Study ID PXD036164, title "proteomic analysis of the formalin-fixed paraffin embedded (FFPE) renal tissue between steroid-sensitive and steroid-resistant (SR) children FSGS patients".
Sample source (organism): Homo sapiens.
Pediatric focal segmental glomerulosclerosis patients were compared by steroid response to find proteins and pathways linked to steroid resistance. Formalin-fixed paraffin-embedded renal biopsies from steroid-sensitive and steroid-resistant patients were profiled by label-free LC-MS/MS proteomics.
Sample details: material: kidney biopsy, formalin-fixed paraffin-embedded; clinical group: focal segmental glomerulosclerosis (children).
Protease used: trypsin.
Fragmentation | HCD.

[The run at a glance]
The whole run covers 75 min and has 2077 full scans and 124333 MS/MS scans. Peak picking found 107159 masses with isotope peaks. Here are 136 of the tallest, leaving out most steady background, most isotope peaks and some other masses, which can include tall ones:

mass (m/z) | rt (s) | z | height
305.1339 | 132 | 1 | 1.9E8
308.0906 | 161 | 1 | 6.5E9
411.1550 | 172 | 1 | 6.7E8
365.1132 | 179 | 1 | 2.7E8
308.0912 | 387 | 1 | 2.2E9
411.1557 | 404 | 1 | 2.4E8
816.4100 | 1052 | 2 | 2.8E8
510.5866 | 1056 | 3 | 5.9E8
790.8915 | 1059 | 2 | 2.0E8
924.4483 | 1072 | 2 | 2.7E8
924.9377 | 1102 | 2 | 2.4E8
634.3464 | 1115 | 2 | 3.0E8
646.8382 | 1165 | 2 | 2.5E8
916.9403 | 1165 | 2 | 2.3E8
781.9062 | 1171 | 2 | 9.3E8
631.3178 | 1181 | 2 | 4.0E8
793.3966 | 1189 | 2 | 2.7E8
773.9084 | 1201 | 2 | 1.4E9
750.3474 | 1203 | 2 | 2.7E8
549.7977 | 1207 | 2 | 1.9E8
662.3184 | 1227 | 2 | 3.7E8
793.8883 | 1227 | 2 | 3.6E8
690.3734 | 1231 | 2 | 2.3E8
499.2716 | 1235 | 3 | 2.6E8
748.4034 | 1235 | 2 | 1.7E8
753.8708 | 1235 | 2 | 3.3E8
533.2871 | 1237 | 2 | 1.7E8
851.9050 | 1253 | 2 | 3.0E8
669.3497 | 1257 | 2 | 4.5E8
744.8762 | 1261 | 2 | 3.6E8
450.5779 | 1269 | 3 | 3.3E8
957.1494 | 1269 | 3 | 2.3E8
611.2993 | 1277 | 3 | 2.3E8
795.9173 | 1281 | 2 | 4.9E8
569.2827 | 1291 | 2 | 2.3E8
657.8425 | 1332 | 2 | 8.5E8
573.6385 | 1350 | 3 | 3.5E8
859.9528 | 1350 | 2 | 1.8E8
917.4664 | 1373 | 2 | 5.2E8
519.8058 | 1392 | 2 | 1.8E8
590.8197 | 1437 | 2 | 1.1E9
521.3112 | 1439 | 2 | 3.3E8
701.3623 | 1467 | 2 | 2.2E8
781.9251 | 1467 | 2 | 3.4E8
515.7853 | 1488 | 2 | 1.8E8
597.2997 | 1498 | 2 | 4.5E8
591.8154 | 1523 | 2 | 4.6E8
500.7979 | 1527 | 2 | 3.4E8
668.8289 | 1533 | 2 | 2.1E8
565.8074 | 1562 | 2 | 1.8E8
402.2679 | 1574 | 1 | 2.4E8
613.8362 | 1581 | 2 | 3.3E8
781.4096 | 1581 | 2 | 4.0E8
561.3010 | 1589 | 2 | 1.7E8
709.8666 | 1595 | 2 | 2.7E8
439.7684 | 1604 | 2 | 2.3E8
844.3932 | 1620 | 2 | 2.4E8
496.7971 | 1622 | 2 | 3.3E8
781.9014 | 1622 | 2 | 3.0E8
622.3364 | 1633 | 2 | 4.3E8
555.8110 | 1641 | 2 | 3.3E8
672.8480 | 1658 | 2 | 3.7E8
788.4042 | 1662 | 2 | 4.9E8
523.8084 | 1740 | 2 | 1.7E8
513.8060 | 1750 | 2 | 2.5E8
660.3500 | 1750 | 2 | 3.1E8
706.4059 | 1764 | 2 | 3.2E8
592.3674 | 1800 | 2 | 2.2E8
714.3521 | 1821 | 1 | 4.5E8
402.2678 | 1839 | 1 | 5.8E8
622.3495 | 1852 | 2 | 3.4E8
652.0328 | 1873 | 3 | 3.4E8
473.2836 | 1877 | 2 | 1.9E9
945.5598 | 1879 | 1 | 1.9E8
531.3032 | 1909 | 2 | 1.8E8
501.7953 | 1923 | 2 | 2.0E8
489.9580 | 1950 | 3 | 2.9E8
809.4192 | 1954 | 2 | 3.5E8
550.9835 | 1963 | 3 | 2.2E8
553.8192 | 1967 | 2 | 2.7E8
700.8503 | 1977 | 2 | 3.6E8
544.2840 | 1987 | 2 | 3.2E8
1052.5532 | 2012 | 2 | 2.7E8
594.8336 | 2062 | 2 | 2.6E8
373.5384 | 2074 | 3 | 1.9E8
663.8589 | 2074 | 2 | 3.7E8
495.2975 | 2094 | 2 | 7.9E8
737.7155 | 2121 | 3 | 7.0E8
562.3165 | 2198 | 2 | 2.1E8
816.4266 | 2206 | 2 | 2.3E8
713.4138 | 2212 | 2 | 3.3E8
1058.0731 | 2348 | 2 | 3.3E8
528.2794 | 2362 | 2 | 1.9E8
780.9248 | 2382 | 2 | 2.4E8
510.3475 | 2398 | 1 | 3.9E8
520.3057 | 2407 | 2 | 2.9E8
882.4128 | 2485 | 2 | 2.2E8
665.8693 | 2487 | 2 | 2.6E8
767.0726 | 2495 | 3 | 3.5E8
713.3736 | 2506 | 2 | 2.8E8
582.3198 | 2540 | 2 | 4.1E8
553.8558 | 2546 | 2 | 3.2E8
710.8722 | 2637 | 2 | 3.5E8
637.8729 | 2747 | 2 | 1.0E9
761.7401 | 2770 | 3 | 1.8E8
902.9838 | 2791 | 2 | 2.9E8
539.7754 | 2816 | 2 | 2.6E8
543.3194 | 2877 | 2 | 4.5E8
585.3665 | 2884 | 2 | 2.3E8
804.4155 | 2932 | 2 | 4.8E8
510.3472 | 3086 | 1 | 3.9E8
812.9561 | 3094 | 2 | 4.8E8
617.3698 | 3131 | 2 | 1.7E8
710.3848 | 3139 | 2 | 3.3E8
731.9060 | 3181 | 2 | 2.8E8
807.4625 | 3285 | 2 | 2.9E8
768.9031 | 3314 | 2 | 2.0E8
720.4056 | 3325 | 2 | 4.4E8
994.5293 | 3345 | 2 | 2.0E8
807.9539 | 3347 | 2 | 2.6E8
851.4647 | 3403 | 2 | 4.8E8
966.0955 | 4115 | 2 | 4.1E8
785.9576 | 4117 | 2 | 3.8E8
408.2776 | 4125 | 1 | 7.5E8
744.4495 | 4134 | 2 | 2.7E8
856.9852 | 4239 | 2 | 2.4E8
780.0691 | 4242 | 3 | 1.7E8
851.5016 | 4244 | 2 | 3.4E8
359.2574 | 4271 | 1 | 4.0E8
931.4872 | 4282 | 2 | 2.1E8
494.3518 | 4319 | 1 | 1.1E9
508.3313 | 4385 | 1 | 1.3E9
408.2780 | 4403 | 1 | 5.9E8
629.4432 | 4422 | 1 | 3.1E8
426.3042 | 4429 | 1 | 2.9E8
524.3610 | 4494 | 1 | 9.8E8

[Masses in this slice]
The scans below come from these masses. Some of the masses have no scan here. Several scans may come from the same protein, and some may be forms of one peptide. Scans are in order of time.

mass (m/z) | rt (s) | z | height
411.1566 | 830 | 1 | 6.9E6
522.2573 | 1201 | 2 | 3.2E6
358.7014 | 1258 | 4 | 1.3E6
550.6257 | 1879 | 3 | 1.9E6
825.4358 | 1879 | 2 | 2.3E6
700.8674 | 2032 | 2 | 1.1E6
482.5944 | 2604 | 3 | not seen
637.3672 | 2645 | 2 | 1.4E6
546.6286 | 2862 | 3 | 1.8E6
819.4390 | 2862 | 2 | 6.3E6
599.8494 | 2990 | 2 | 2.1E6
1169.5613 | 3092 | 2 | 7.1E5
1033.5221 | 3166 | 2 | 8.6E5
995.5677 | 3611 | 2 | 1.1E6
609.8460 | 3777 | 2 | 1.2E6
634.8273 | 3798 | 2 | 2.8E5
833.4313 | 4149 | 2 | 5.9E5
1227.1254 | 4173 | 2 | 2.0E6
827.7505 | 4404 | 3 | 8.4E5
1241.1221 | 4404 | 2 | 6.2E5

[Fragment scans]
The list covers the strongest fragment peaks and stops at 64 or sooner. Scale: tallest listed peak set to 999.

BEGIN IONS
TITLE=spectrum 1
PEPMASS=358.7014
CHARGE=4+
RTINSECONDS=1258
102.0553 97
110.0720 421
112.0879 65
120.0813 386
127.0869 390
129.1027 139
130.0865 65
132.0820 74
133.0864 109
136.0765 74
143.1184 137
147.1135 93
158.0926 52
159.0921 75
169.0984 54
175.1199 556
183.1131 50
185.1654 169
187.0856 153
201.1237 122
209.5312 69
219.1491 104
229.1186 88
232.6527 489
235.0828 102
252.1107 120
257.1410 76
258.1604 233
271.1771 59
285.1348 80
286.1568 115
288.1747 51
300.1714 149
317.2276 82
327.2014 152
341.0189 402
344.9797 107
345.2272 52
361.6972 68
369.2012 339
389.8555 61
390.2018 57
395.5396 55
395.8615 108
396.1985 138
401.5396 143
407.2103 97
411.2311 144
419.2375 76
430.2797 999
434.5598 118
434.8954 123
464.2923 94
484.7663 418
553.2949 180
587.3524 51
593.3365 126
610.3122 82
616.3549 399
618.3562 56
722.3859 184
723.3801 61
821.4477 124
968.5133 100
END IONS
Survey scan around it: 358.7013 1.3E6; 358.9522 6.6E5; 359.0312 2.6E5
Possible peptides:
1. LVNHFVEEFK[+14.0157]R, strong, 90%
Source protein: Heat shock 70 kDa protein 1A (HSPA1A, P0DMV8)
Peak labels:
* 102.0553 = Imm-E
* 110.0720 = Imm-H
* 112.0879 = Imm-R-NH3
* 120.0813 = Imm-F
* 158.0926 = y1-NH3
* 175.1199 = y1
* 185.1654 = a2
* 201.1237 = int. VE-CO
* 229.1186 = int. VE
* 232.6527 = y3++
* 252.1107 = int. NH
* 257.1410 = int. HF-CO
* 285.1348 = int. HF
* 317.2276 = y2
* 327.2014 = b3
* 361.6972 = y5++
* 369.2012 = y8+++
* 407.2103 = y9+++
* 411.2311 = y6++
* 464.2923 = y3
* 484.7663 = y7++
* 553.2949 = y8++
* 593.3365 = y4
* 610.3122 = y9++
* 722.3859 = y5
* 821.4477 = y6
* 968.5133 = y7

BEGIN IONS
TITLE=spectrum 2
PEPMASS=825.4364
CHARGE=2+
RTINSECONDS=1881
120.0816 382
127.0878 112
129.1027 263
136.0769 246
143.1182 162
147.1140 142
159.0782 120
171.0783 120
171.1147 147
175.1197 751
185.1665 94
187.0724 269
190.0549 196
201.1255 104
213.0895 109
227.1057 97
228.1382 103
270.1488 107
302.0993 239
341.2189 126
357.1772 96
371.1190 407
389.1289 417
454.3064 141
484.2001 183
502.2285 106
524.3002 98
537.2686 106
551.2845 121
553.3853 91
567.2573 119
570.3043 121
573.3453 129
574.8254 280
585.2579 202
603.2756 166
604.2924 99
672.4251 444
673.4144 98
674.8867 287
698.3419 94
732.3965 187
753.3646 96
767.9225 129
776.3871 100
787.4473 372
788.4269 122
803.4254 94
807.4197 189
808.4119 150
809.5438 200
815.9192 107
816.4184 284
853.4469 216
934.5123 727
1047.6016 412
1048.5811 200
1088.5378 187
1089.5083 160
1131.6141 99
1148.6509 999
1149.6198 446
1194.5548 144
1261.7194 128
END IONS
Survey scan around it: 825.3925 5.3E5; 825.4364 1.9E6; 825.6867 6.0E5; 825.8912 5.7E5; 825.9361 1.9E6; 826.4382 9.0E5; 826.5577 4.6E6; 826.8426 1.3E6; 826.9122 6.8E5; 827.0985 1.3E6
Possible peptides:
1. DADSITLFDVQQK[+14.0157]R, strong, 85%
2. something unlisted, very weak, 15%
Source protein: Coatomer subunit alpha (COPA, P53621)
Peak labels:
* 120.0816 = Imm-F
* 159.0782 = a2
* 175.1197 = y1
* 187.0724 = b2
* 201.1255 = int. SI
* 302.0993 = b3
* 371.1190 = b4-H2O
* 389.1289 = b4
* 484.2001 = b5-H2O
* 524.3002 = y8++
* 573.3453 = y4
* 574.8254 = y9++
* 585.2579 = b6-H2O
* 672.4251 = y5
* 674.8867 = y11++
* 698.3419 = b7-H2O
* 732.3965 = y12++
* 767.9225 = y13++
* 787.4473 = y6
* 816.4184 = parent-H2O++
* 934.5123 = y7
* 1047.6016 = y8
* 1131.6141 = y9-NH3
* 1148.6509 = y9
* 1261.7194 = y10

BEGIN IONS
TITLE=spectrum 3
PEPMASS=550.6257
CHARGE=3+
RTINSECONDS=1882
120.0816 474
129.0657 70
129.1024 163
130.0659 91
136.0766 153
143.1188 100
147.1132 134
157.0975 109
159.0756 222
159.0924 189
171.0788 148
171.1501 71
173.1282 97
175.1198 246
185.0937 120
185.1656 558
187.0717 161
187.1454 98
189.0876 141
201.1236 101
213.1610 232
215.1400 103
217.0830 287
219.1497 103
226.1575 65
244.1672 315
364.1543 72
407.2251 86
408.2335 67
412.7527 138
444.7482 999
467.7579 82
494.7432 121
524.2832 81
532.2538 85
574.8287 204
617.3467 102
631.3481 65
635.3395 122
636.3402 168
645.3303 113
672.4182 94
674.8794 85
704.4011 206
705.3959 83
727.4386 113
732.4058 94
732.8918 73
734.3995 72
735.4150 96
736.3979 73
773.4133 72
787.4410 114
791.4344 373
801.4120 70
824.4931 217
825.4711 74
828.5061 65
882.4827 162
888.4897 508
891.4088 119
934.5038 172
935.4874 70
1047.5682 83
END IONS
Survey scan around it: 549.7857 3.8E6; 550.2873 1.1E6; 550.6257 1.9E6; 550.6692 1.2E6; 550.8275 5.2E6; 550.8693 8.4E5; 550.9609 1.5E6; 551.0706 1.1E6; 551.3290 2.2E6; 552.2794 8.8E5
Same neutral mass as scan 2, at another charge and at about the same time. Recurring here: scan 2's b2, y1, y5, y6, y7, y9++, y11++ and y12++.
Possible peptides:
1. DADSITLFDVQQK[+14.0157]R, strong, 85%
2. something unlisted, very weak, 15%
Source protein: Coatomer subunit alpha (COPA, P53621)
Peak labels:
* 120.0816 = Imm-F
* 159.0756 = a2
* 175.1198 = y1
* 187.0717 = b2
* 467.7579 = y7++
* 574.8287 = y9++
* 672.4182 = y5
* 674.8794 = y11++
* 732.4058 = y12++
* 787.4410 = y6
* 934.5038 = y7

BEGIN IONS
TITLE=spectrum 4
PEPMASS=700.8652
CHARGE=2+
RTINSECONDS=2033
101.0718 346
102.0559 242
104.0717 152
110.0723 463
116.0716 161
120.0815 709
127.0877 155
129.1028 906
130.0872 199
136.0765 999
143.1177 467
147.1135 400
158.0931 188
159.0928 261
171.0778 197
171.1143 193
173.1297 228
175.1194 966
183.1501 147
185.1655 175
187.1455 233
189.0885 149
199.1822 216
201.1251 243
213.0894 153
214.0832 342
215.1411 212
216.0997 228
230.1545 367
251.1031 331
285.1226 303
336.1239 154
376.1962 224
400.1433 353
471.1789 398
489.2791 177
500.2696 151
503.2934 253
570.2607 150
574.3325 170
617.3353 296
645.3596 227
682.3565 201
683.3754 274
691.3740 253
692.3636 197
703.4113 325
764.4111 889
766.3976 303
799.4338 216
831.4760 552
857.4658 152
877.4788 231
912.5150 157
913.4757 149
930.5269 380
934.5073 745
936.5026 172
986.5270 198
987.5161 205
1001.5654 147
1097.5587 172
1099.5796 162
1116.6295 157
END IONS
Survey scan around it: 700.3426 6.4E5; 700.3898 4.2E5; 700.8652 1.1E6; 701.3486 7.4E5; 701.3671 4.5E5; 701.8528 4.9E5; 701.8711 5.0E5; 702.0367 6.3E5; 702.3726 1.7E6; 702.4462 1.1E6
Possible peptides:
1. [+27.9949]-AGGADAVQTVTGGLR, strong, 90%
Source protein: EH domain-containing protein 4 (EHD4, Q9H223)
Peak labels:
* 101.0718 = Imm-Q
* 158.0931 = y1-NH3
* 175.1194 = y1
* 214.0832 = b3
* 216.0997 = int. TGG
* 285.1226 = b4
* 400.1433 = b5
* 471.1789 = b6
* 503.2934 = y5
* 570.2607 = b7
* 703.4113 = y7
* 831.4760 = y8
* 912.5150 = y9-H2O
* 930.5269 = y9
* 1001.5654 = y10
* 1099.5796 = y11-NH3

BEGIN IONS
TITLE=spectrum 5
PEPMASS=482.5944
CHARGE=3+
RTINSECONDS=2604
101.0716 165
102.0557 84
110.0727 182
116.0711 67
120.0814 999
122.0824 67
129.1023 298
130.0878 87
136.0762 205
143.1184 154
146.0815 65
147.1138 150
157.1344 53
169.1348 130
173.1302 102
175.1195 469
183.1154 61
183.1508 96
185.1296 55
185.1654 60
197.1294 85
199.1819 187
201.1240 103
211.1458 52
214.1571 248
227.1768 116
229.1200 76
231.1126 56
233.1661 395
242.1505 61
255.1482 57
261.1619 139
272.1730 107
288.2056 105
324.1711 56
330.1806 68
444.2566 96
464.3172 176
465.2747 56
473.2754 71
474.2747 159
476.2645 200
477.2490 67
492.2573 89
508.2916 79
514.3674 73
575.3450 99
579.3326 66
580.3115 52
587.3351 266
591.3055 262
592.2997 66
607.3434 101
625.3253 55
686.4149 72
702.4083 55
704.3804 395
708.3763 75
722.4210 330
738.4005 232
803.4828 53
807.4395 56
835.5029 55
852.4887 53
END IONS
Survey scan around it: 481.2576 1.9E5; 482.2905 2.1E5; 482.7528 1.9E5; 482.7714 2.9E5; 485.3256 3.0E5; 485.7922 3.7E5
Possible peptides:
1. [+27.9949]-LVNHFVEEFKR, weak, 45%
2. something unlisted, weak, 55%
Source protein: Heat shock 70 kDa protein 1A (HSPA1A, P0DMV8), if the peptide is right
Peak labels:
* 102.0557 = Imm-E
* 110.0727 = Imm-H
* 120.0814 = Imm-F
* 175.1195 = y1
* 492.2573 = b4
* 579.3326 = y4
* 708.3763 = y5
* 738.4005 = b6
* 807.4395 = y6

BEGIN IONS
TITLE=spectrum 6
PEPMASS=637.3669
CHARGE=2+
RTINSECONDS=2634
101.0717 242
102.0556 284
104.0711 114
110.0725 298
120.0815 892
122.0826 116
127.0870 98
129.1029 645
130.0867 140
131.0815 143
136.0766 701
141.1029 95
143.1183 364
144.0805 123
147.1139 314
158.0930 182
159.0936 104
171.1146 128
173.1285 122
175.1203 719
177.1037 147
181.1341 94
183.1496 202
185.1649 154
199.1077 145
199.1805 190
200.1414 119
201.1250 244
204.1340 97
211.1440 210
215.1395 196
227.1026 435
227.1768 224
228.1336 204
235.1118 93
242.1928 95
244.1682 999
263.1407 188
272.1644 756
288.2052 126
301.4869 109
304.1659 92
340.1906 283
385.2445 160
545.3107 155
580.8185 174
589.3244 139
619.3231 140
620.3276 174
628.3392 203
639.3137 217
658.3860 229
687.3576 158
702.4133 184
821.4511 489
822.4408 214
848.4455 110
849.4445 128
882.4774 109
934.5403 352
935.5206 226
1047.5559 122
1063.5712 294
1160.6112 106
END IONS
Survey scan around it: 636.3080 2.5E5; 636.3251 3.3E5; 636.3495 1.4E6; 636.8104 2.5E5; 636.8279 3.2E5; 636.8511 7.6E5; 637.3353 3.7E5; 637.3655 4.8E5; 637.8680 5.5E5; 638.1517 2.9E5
Possible peptides:
1. LPEIYIQLQ[+0.9840]R, strong, 90%
2. LPEIYIQ[+0.9840]LQR, very weak, 5%
Source protein: EH domain-containing protein 4 (EHD4, Q9H223)
Peak labels for the first candidate:
* 101.0717 = Imm-Q
* 102.0556 = Imm-E
* 136.0766 = Imm-Y
* 158.0930 = y1-NH3
* 175.1203 = y1
* 183.1496 = a2
* 211.1440 = b2
* 304.1659 = y2
* 340.1906 = b3
* 545.3107 = y4
* 580.8185 = y9++
* 658.3860 = y5
* 821.4511 = y6
* 934.5403 = y7
* 1063.5712 = y8
* 1160.6112 = y9

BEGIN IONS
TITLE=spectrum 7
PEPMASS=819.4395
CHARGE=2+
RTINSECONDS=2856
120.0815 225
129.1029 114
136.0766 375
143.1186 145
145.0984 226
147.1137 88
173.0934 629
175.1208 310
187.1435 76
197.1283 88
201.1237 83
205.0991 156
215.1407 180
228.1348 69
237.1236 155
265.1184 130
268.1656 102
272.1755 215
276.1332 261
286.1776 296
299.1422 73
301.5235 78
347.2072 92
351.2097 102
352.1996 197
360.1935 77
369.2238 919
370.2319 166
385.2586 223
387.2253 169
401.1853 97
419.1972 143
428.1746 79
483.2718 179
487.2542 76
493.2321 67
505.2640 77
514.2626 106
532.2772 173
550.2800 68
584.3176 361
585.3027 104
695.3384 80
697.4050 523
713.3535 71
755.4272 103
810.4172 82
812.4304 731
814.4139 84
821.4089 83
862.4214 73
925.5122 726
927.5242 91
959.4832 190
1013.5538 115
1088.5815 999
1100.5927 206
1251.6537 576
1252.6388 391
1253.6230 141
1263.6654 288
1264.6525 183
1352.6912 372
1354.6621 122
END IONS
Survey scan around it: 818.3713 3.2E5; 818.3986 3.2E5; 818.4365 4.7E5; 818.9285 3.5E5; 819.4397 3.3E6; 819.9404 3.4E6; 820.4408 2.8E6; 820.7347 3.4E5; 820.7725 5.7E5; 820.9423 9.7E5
Possible peptides:
1. TALTYYLDITNPPR, very strong, 99%
Source protein: NADPH--cytochrome P450 reductase (POR, P16435)
Peak labels:
* 136.0766 = Imm-Y
* 145.0984 = a2
* 173.0934 = b2
* 175.1208 = y1
* 187.1435 = int. LT-CO
* 197.1283 = int. LT-H2O
* 215.1407 = int. LT
* 237.1236 = int. TY-CO
* 265.1184 = int. TY
* 268.1656 = b3-H2O
* 272.1755 = y2
* 286.1776 = b3
* 352.1996 = y3-NH3
* 369.2238 = y3
* 387.2253 = b4
* 483.2718 = y4
* 532.2772 = b5-H2O
* 550.2800 = b5
* 584.3176 = y5
* 695.3384 = b6-H2O
* 697.4050 = y6
* 713.3535 = b6
* 810.4172 = parent-H2O++
* 812.4304 = y7
* 925.5122 = y8
* 1088.5815 = y9
* 1251.6537 = y10
* 1352.6912 = y11

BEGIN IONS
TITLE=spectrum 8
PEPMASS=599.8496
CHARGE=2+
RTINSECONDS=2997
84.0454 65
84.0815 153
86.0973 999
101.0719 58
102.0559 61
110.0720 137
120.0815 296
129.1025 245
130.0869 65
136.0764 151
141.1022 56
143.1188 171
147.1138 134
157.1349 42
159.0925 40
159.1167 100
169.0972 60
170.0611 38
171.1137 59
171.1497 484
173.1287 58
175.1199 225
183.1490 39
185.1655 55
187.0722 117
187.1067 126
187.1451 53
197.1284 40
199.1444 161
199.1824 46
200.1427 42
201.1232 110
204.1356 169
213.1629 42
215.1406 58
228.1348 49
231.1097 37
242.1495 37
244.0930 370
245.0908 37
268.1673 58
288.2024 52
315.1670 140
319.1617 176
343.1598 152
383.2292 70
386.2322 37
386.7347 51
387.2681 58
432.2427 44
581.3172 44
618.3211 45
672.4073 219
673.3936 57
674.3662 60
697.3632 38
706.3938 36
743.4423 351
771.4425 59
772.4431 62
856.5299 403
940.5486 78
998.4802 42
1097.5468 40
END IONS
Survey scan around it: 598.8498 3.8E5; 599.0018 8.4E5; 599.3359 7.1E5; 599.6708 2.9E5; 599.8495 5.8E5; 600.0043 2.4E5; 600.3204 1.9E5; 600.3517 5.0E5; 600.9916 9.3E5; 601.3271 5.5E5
Possible peptides:
1. DAGVIAGLN[+0.9840]VLR, strong, 95%
Source protein: Heat shock 70 kDa protein 1A (HSPA1A, P0DMV8) (or a close relative)
Peak labels:
* 86.0973 = Imm-L/I
* 175.1199 = y1
* 187.0722 = b2
* 228.1348 = int. AGV
* 242.1495 = int. IAG
* 244.0930 = b3
* 288.2024 = y2
* 315.1670 = a4
* 343.1598 = b4
* 387.2681 = y3
* 672.4073 = y6
* 743.4423 = y7
* 856.5299 = y8

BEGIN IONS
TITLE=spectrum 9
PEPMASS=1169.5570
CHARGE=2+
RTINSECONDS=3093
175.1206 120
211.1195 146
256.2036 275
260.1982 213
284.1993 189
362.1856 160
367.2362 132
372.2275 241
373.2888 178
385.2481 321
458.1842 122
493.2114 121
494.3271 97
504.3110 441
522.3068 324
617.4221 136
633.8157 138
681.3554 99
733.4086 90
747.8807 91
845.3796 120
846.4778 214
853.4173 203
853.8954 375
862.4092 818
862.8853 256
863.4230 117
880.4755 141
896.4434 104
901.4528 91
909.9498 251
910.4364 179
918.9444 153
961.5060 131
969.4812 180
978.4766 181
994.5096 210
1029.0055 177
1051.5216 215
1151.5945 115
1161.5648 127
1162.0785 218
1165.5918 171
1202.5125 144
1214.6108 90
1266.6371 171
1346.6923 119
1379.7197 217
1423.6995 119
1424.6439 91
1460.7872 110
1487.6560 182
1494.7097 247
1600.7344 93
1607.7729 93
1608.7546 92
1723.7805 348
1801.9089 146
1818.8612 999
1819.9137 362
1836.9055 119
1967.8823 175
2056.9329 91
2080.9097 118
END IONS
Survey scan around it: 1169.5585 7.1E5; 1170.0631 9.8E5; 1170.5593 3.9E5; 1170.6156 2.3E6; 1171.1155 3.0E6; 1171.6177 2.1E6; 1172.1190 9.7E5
Possible peptides:
1. EFSFVQLSDAYSTGSSLM[+15.9949]PQK, strong, 90%
Source protein: Argininosuccinate lyase (ASL, P04424)
Peak labels:
* 372.2275 = y3
* 493.2114 = b4-H2O
* 863.4230 = y8
* 1051.5216 = y10
* 1487.6560 = y14
* 1600.7344 = y15

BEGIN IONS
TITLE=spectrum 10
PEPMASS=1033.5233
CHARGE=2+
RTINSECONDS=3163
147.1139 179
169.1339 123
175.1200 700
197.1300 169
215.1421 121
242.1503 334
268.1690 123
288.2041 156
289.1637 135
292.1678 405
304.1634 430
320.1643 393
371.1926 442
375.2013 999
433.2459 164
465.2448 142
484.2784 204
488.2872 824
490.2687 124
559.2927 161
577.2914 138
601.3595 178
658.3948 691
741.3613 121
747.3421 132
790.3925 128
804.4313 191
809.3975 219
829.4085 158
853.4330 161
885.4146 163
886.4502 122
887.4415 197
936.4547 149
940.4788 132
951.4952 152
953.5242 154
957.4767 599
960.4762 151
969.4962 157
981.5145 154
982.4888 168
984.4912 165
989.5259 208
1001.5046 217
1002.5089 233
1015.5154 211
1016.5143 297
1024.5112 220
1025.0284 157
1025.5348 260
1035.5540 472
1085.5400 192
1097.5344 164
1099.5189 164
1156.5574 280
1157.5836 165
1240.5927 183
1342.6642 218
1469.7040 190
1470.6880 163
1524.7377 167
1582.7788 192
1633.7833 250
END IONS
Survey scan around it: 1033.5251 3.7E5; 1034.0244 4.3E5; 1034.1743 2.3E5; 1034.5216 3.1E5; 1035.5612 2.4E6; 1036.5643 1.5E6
Possible peptides:
1. [+57.0215]-VYIGSFWAQPLQNTDNR, moderate, 75%
2. something unlisted, very weak, 25%
Source protein: EH domain-containing protein 4 (EHD4, Q9H223), if the peptide is right
Peak labels:
* 175.1200 = y1
* 289.1637 = y2
* 292.1678 = a2
* 320.1643 = b2
* 433.2459 = b3
* 490.2687 = b4
* 559.2927 = b5-H2O
* 747.3421 = y6
* 957.4767 = y8
* 1024.5112 = parent-H2O++
* 1085.5400 = y9
* 1342.6642 = y11
* 1633.7833 = y14

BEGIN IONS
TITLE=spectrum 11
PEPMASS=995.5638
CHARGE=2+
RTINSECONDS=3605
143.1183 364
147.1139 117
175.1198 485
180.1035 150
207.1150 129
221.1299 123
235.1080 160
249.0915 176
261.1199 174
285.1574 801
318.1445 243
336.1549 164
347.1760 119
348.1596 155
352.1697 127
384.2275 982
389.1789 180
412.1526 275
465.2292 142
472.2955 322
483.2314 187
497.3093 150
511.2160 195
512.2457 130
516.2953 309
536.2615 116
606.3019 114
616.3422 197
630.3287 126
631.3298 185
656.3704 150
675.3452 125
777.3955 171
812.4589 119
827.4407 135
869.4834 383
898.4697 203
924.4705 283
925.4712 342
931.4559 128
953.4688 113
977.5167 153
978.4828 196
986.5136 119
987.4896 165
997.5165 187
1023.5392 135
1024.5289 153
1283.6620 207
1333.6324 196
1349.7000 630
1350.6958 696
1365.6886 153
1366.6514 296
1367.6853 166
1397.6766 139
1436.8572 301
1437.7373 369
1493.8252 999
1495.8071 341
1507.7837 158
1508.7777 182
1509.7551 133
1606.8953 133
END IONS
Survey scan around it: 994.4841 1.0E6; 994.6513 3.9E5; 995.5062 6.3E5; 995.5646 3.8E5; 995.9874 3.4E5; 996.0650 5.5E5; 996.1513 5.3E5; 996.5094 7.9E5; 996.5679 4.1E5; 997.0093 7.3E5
Possible peptides:
1. [+57.0215]-INVLPLGSGAIAGNPLGVDR, weak, 40%
2. something unlisted, weak, 60%
Source protein: Argininosuccinate lyase (ASL, P04424), if the peptide is right
Peak labels:
* 143.1183 = a1
* 175.1198 = y1
* 285.1574 = b2
* 384.2275 = b3
* 497.3093 = b4
* 656.3704 = y6
* 827.4407 = y8
* 898.4697 = y9
* 1283.6620 = y14
* 1493.8252 = y16
* 1606.8953 = y17

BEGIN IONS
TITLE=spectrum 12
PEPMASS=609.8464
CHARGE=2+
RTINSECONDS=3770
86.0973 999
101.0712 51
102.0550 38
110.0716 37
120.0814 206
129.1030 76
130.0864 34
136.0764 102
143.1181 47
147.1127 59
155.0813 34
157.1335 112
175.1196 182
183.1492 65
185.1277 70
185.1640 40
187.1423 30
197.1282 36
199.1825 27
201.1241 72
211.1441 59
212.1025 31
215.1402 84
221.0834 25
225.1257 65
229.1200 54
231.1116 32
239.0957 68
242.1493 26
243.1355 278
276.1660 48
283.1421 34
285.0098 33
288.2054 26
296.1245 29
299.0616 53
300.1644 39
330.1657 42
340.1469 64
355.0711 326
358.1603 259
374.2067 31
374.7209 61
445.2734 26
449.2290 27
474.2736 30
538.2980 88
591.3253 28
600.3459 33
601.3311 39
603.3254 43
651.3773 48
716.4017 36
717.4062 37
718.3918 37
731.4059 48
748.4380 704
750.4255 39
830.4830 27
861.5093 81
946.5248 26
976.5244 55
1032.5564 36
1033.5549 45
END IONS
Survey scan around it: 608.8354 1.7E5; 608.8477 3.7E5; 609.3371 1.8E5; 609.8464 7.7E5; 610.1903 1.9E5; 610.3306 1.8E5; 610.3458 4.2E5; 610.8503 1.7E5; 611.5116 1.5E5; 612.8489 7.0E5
Possible peptides:
1. [+27.9949]-TLDLPIYVTR, moderate, 80%
2. something unlisted, very weak, 20%
Source protein: Coatomer subunit alpha (COPA, P53621), if the peptide is right
Peak labels:
* 86.0973 = Imm-L/I
* 102.0550 = a1
* 136.0764 = Imm-Y
* 175.1196 = y1
* 183.1492 = int. LP-CO
* 201.1241 = int. VT
* 211.1441 = int. LP
* 215.1402 = a2
* 225.1257 = b2-H2O
* 229.1200 = int. LD
* 243.1355 = b2
* 276.1660 = y2
* 330.1657 = a3
* 340.1469 = b3-H2O
* 358.1603 = b3
* 374.2067 = int. PIY
* 374.7209 = y6++
* 538.2980 = y4
* 601.3311 = parent-NH3++
* 651.3773 = y5
* 731.4059 = y6-NH3
* 748.4380 = y6
* 861.5093 = y7

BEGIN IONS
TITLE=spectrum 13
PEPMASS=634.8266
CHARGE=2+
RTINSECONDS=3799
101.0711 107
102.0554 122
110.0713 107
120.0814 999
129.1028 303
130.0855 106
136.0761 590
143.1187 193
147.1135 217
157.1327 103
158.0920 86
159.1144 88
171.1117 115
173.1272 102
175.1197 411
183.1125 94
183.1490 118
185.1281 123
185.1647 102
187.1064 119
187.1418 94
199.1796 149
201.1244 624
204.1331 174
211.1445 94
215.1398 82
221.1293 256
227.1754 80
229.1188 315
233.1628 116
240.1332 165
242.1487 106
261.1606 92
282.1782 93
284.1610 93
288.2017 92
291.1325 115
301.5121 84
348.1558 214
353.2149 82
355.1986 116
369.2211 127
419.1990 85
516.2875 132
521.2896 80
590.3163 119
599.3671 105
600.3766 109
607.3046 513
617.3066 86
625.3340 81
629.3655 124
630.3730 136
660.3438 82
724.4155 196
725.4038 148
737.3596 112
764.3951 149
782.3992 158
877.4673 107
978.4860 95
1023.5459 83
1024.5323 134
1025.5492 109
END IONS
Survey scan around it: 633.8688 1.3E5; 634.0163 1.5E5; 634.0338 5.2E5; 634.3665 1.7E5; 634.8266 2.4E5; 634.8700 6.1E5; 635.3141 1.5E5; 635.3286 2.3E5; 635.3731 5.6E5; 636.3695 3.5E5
Possible peptides:
1. [+27.9949]-VYGALM[+15.9949]WSLGK, moderate, 70%
2. something unlisted, very weak, 30%
Source protein: EH domain-containing protein 4 (EHD4, Q9H223) (or a close relative), if the peptide is right
Peak labels:
* 129.1028 = y1-H2O
* 130.0855 = y1-NH3
* 136.0761 = Imm-Y
* 147.1135 = y1
* 187.1064 = y2-NH3
* 204.1331 = y2
* 291.1325 = b2
* 348.1558 = b3
* 419.1990 = b4
* 737.3596 = y6

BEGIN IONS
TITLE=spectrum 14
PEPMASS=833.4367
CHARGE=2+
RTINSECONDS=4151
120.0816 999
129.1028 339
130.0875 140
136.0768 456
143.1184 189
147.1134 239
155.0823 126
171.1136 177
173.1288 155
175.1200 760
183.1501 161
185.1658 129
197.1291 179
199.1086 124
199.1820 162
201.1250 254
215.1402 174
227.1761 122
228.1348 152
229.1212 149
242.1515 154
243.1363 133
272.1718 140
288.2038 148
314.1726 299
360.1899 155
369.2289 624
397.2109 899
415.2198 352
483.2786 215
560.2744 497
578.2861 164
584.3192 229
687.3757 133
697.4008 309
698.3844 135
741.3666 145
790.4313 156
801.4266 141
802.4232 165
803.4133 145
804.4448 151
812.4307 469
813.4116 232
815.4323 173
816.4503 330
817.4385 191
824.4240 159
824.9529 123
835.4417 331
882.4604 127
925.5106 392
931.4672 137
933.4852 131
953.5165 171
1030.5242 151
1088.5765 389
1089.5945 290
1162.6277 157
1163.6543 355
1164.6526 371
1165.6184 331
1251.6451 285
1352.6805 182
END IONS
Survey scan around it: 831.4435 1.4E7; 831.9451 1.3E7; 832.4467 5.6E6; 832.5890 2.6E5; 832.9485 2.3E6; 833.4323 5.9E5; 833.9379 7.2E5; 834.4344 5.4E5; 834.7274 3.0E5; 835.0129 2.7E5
Compared with scan 7, the neutral mass is about 27.99 Da heavier. The peaks in common include scan 7's y3, y5, y6, y7, y8, y9, y10 and y11. Shifted by that mass: scan 7's b3 to 314.1726, b4 to 415.2198, b5 to 578.2861.
Possible peptides:
1. [+27.9949]-TALTYYLDITNPPR, strong, 85%
2. something unlisted, very weak, 15%
Source protein: NADPH--cytochrome P450 reductase (POR, P16435)
Peak labels:
* 136.0768 = Imm-Y
* 175.1200 = y1
* 197.1291 = int. LT-H2O
* 201.1250 = int. LD-CO
* 215.1402 = int. LT
* 229.1212 = int. LD
* 272.1718 = y2
* 314.1726 = b3
* 369.2289 = y3
* 397.2109 = b4-H2O
* 415.2198 = b4
* 560.2744 = b5-H2O
* 578.2861 = b5
* 584.3192 = y5
* 697.4008 = y6
* 812.4307 = y7
* 824.4240 = parent-H2O++
* 925.5106 = y8
* 1088.5765 = y9
* 1251.6451 = y10
* 1352.6805 = y11

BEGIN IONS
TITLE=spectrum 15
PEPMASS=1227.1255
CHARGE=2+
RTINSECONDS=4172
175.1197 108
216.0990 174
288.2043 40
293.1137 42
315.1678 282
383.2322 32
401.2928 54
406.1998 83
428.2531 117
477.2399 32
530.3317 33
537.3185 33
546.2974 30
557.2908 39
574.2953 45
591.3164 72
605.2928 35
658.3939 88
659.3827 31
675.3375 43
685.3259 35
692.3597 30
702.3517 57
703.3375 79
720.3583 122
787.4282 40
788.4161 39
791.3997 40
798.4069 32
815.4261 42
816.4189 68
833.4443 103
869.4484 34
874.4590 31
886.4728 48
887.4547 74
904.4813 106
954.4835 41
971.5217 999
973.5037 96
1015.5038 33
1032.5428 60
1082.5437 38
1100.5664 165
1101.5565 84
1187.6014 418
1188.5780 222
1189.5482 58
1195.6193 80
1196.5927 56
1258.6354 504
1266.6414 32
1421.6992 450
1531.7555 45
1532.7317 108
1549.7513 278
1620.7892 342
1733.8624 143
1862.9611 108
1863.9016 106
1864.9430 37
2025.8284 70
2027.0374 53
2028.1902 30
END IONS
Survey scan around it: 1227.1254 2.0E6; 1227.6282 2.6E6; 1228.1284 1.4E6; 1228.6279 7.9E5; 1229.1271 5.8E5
Possible peptides:
1. TNVLYELAQYASEPSEQELLR, very strong, 99%
Source protein: NADPH--cytochrome P450 reductase (POR, P16435)
Peak labels:
* 175.1197 = y1
* 216.0990 = b2
* 288.2043 = y2
* 293.1137 = int. YE
* 315.1678 = b3
* 401.2928 = y3
* 406.1998 = int. LYE
* 428.2531 = b4
* 477.2399 = int. YELA
* 530.3317 = y4
* 574.2953 = b5-NH3
* 591.3164 = b5
* 658.3939 = y5
* 692.3597 = a6
* 702.3517 = b6-H2O
* 703.3375 = b6-NH3
* 720.3583 = b6
* 787.4282 = y6
* 815.4261 = b7-H2O
* 816.4189 = b7-NH3
* 833.4443 = b7
* 874.4590 = y7
* 886.4728 = b8-H2O
* 887.4547 = b8-NH3
* 904.4813 = b8
* 954.4835 = y8-NH3
* 971.5217 = y8
* 1015.5038 = b9-NH3
* 1032.5428 = b9
* 1082.5437 = y9-H2O
* 1100.5664 = y9
* 1187.6014 = y10
* 1258.6354 = y11
* 1266.6414 = b11
* 1421.6992 = y12
* 1531.7555 = y13-H2O
* 1532.7317 = y13-NH3
* 1549.7513 = y13
* 1620.7892 = y14
* 1733.8624 = y15

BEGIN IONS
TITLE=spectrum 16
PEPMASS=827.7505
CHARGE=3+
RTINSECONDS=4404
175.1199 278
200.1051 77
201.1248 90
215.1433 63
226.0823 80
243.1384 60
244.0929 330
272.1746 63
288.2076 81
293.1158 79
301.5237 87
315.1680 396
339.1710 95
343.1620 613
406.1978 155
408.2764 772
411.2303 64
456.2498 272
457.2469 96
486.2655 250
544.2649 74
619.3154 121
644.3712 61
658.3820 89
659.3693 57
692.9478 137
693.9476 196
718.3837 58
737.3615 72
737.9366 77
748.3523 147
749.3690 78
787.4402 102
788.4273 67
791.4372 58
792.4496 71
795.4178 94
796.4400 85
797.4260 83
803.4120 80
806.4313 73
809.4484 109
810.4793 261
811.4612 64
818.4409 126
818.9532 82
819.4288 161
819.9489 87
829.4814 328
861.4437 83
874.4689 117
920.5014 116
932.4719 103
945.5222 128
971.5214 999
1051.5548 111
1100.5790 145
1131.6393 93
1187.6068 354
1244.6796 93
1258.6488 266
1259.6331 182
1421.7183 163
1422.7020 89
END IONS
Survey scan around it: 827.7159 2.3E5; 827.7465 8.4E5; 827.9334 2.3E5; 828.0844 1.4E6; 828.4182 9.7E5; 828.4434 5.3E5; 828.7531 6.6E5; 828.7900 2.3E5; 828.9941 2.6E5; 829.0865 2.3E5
Against scan 15, this peptide measures about 27.99 Da heavier. The peaks in common include scan 15's y5, y6, y7, y8, y9, y10, y11 and y12. Moved by the same mass: that scan's b2 to 244.0929, b3 to 343.1620, b4 to 456.2498, b5 to 619.3154, b6 to 748.3523.
Possible peptides:
1. [+27.9949]-TNVLYELAQYASEPSEQELLR, strong, 90%
Source protein: NADPH--cytochrome P450 reductase (POR, P16435)
Peak labels:
* 175.1199 = y1
* 200.1051 = int. AQ
* 226.0823 = b2-H2O
* 243.1384 = int. EL
* 244.0929 = b2
* 288.2076 = y2
* 293.1158 = int. YE
* 315.1680 = a3
* 343.1620 = b3
* 406.1978 = int. LYE
* 456.2498 = b4
* 486.2655 = y8++
* 619.3154 = b5
* 658.3820 = y5
* 748.3523 = b6
* 787.4402 = y6
* 861.4437 = b7
* 874.4689 = y7
* 932.4719 = b8
* 971.5214 = y8
* 1100.5790 = y9
* 1187.6068 = y10
* 1258.6488 = y11
* 1421.7183 = y12

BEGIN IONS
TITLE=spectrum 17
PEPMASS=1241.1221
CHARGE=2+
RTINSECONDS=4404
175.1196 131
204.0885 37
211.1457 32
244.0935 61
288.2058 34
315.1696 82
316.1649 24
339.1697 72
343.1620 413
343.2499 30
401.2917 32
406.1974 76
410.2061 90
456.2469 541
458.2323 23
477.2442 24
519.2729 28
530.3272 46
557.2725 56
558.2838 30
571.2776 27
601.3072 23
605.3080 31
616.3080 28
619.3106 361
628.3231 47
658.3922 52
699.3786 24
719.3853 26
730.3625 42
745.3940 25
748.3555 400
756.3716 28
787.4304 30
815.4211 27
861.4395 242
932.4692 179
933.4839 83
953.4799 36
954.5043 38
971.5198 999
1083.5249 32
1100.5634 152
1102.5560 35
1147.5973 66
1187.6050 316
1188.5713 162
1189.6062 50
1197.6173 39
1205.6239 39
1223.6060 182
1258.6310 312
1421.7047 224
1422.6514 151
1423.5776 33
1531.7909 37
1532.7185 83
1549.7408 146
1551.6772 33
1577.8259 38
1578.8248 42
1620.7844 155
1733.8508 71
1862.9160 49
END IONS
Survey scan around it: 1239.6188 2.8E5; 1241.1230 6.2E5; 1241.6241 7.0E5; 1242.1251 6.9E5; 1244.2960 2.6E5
Same neutral mass as scan 16, at another charge and at about the same time. Shared peaks include scan 16's y2, y5, y6, y8, y9, y10, y11 and y12.
Possible peptides:
1. [+27.9949]-TNVLYELAQYASEPSEQELLR, strong, 90%
Source protein: NADPH--cytochrome P450 reductase (POR, P16435)
Peak labels:
* 175.1196 = y1
* 244.0935 = b2
* 288.2058 = y2
* 315.1696 = a3
* 343.1620 = b3
* 401.2917 = y3
* 406.1974 = int. LYE
* 456.2469 = b4
* 530.3272 = y4
* 601.3072 = b5-H2O
* 619.3106 = b5
* 658.3922 = y5
* 748.3555 = b6
* 787.4304 = y6
* 861.4395 = b7
* 932.4692 = b8
* 954.5043 = y8-NH3
* 971.5198 = y8
* 1083.5249 = y9-NH3
* 1100.5634 = y9
* 1187.6050 = y10
* 1223.6060 = b10
* 1258.6310 = y11
* 1421.7047 = y12
* 1532.7185 = y13-NH3
* 1549.7408 = y13
* 1620.7844 = y14
* 1733.8508 = y15
* 1862.9160 = y16

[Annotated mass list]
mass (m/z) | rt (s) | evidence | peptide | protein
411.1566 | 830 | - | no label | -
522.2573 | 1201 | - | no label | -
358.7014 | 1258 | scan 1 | LVNHFVEEFK[+14.0157]R | HSPA1A
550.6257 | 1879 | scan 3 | DADSITLFDVQQK[+14.0157]R | COPA
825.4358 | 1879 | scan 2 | DADSITLFDVQQK[+14.0157]R | COPA
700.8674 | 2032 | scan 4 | [+27.9949]-AGGADAVQTVTGGLR | EHD4
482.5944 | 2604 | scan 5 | [+27.9949]-LVNHFVEEFKR (only a guess) | HSPA1A, if the peptide is right
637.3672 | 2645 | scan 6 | LPEIYIQLQ[+0.9840]R (site uncertain) | EHD4
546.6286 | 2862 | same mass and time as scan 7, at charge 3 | TALTYYLDITNPPR | POR
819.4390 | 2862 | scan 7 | TALTYYLDITNPPR | POR
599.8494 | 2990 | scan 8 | DAGVIAGLN[+0.9840]VLR | HSPA1A (or a close relative)
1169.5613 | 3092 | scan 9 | EFSFVQLSDAYSTGSSLM[+15.9949]PQK | ASL
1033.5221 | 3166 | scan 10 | [+57.0215]-VYIGSFWAQPLQNTDNR (uncertain) | EHD4, if the peptide is right
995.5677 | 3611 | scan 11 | [+57.0215]-INVLPLGSGAIAGNPLGVDR (only a guess) | ASL, if the peptide is right
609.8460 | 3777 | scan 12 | [+27.9949]-TLDLPIYVTR (uncertain) | COPA, if the peptide is right
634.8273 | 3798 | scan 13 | [+27.9949]-VYGALM[+15.9949]WSLGK (uncertain) | EHD4 (or a close relative), if the peptide is right
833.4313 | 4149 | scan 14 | [+27.9949]-TALTYYLDITNPPR | POR
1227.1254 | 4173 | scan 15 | TNVLYELAQYASEPSEQELLR | POR
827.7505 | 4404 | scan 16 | [+27.9949]-TNVLYELAQYASEPSEQELLR | POR
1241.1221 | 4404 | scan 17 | [+27.9949]-TNVLYELAQYASEPSEQELLR | POR

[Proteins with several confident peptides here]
- Scans 1 and 8: 2 peptides of Heat shock 70 kDa protein 1A (HSPA1A, P0DMV8). These scans cover residues 160-171 and 237-247 of its 641 residues. 1 of the peptides could also come from a close relative. Scan 5 may belong here too.
- Scans 4 and 6: 2 peptides of EH domain-containing protein 4 (EHD4, Q9H223). These scans cover residues 15-29 and 338-347 of its 541 residues. Scans 10 and 13 may belong here too.
- Scans 7, 14, 15, 16 and 17: 2 peptides of NADPH--cytochrome P450 reductase (POR, P16435). These scans cover residues 369-403 of its 677 residues.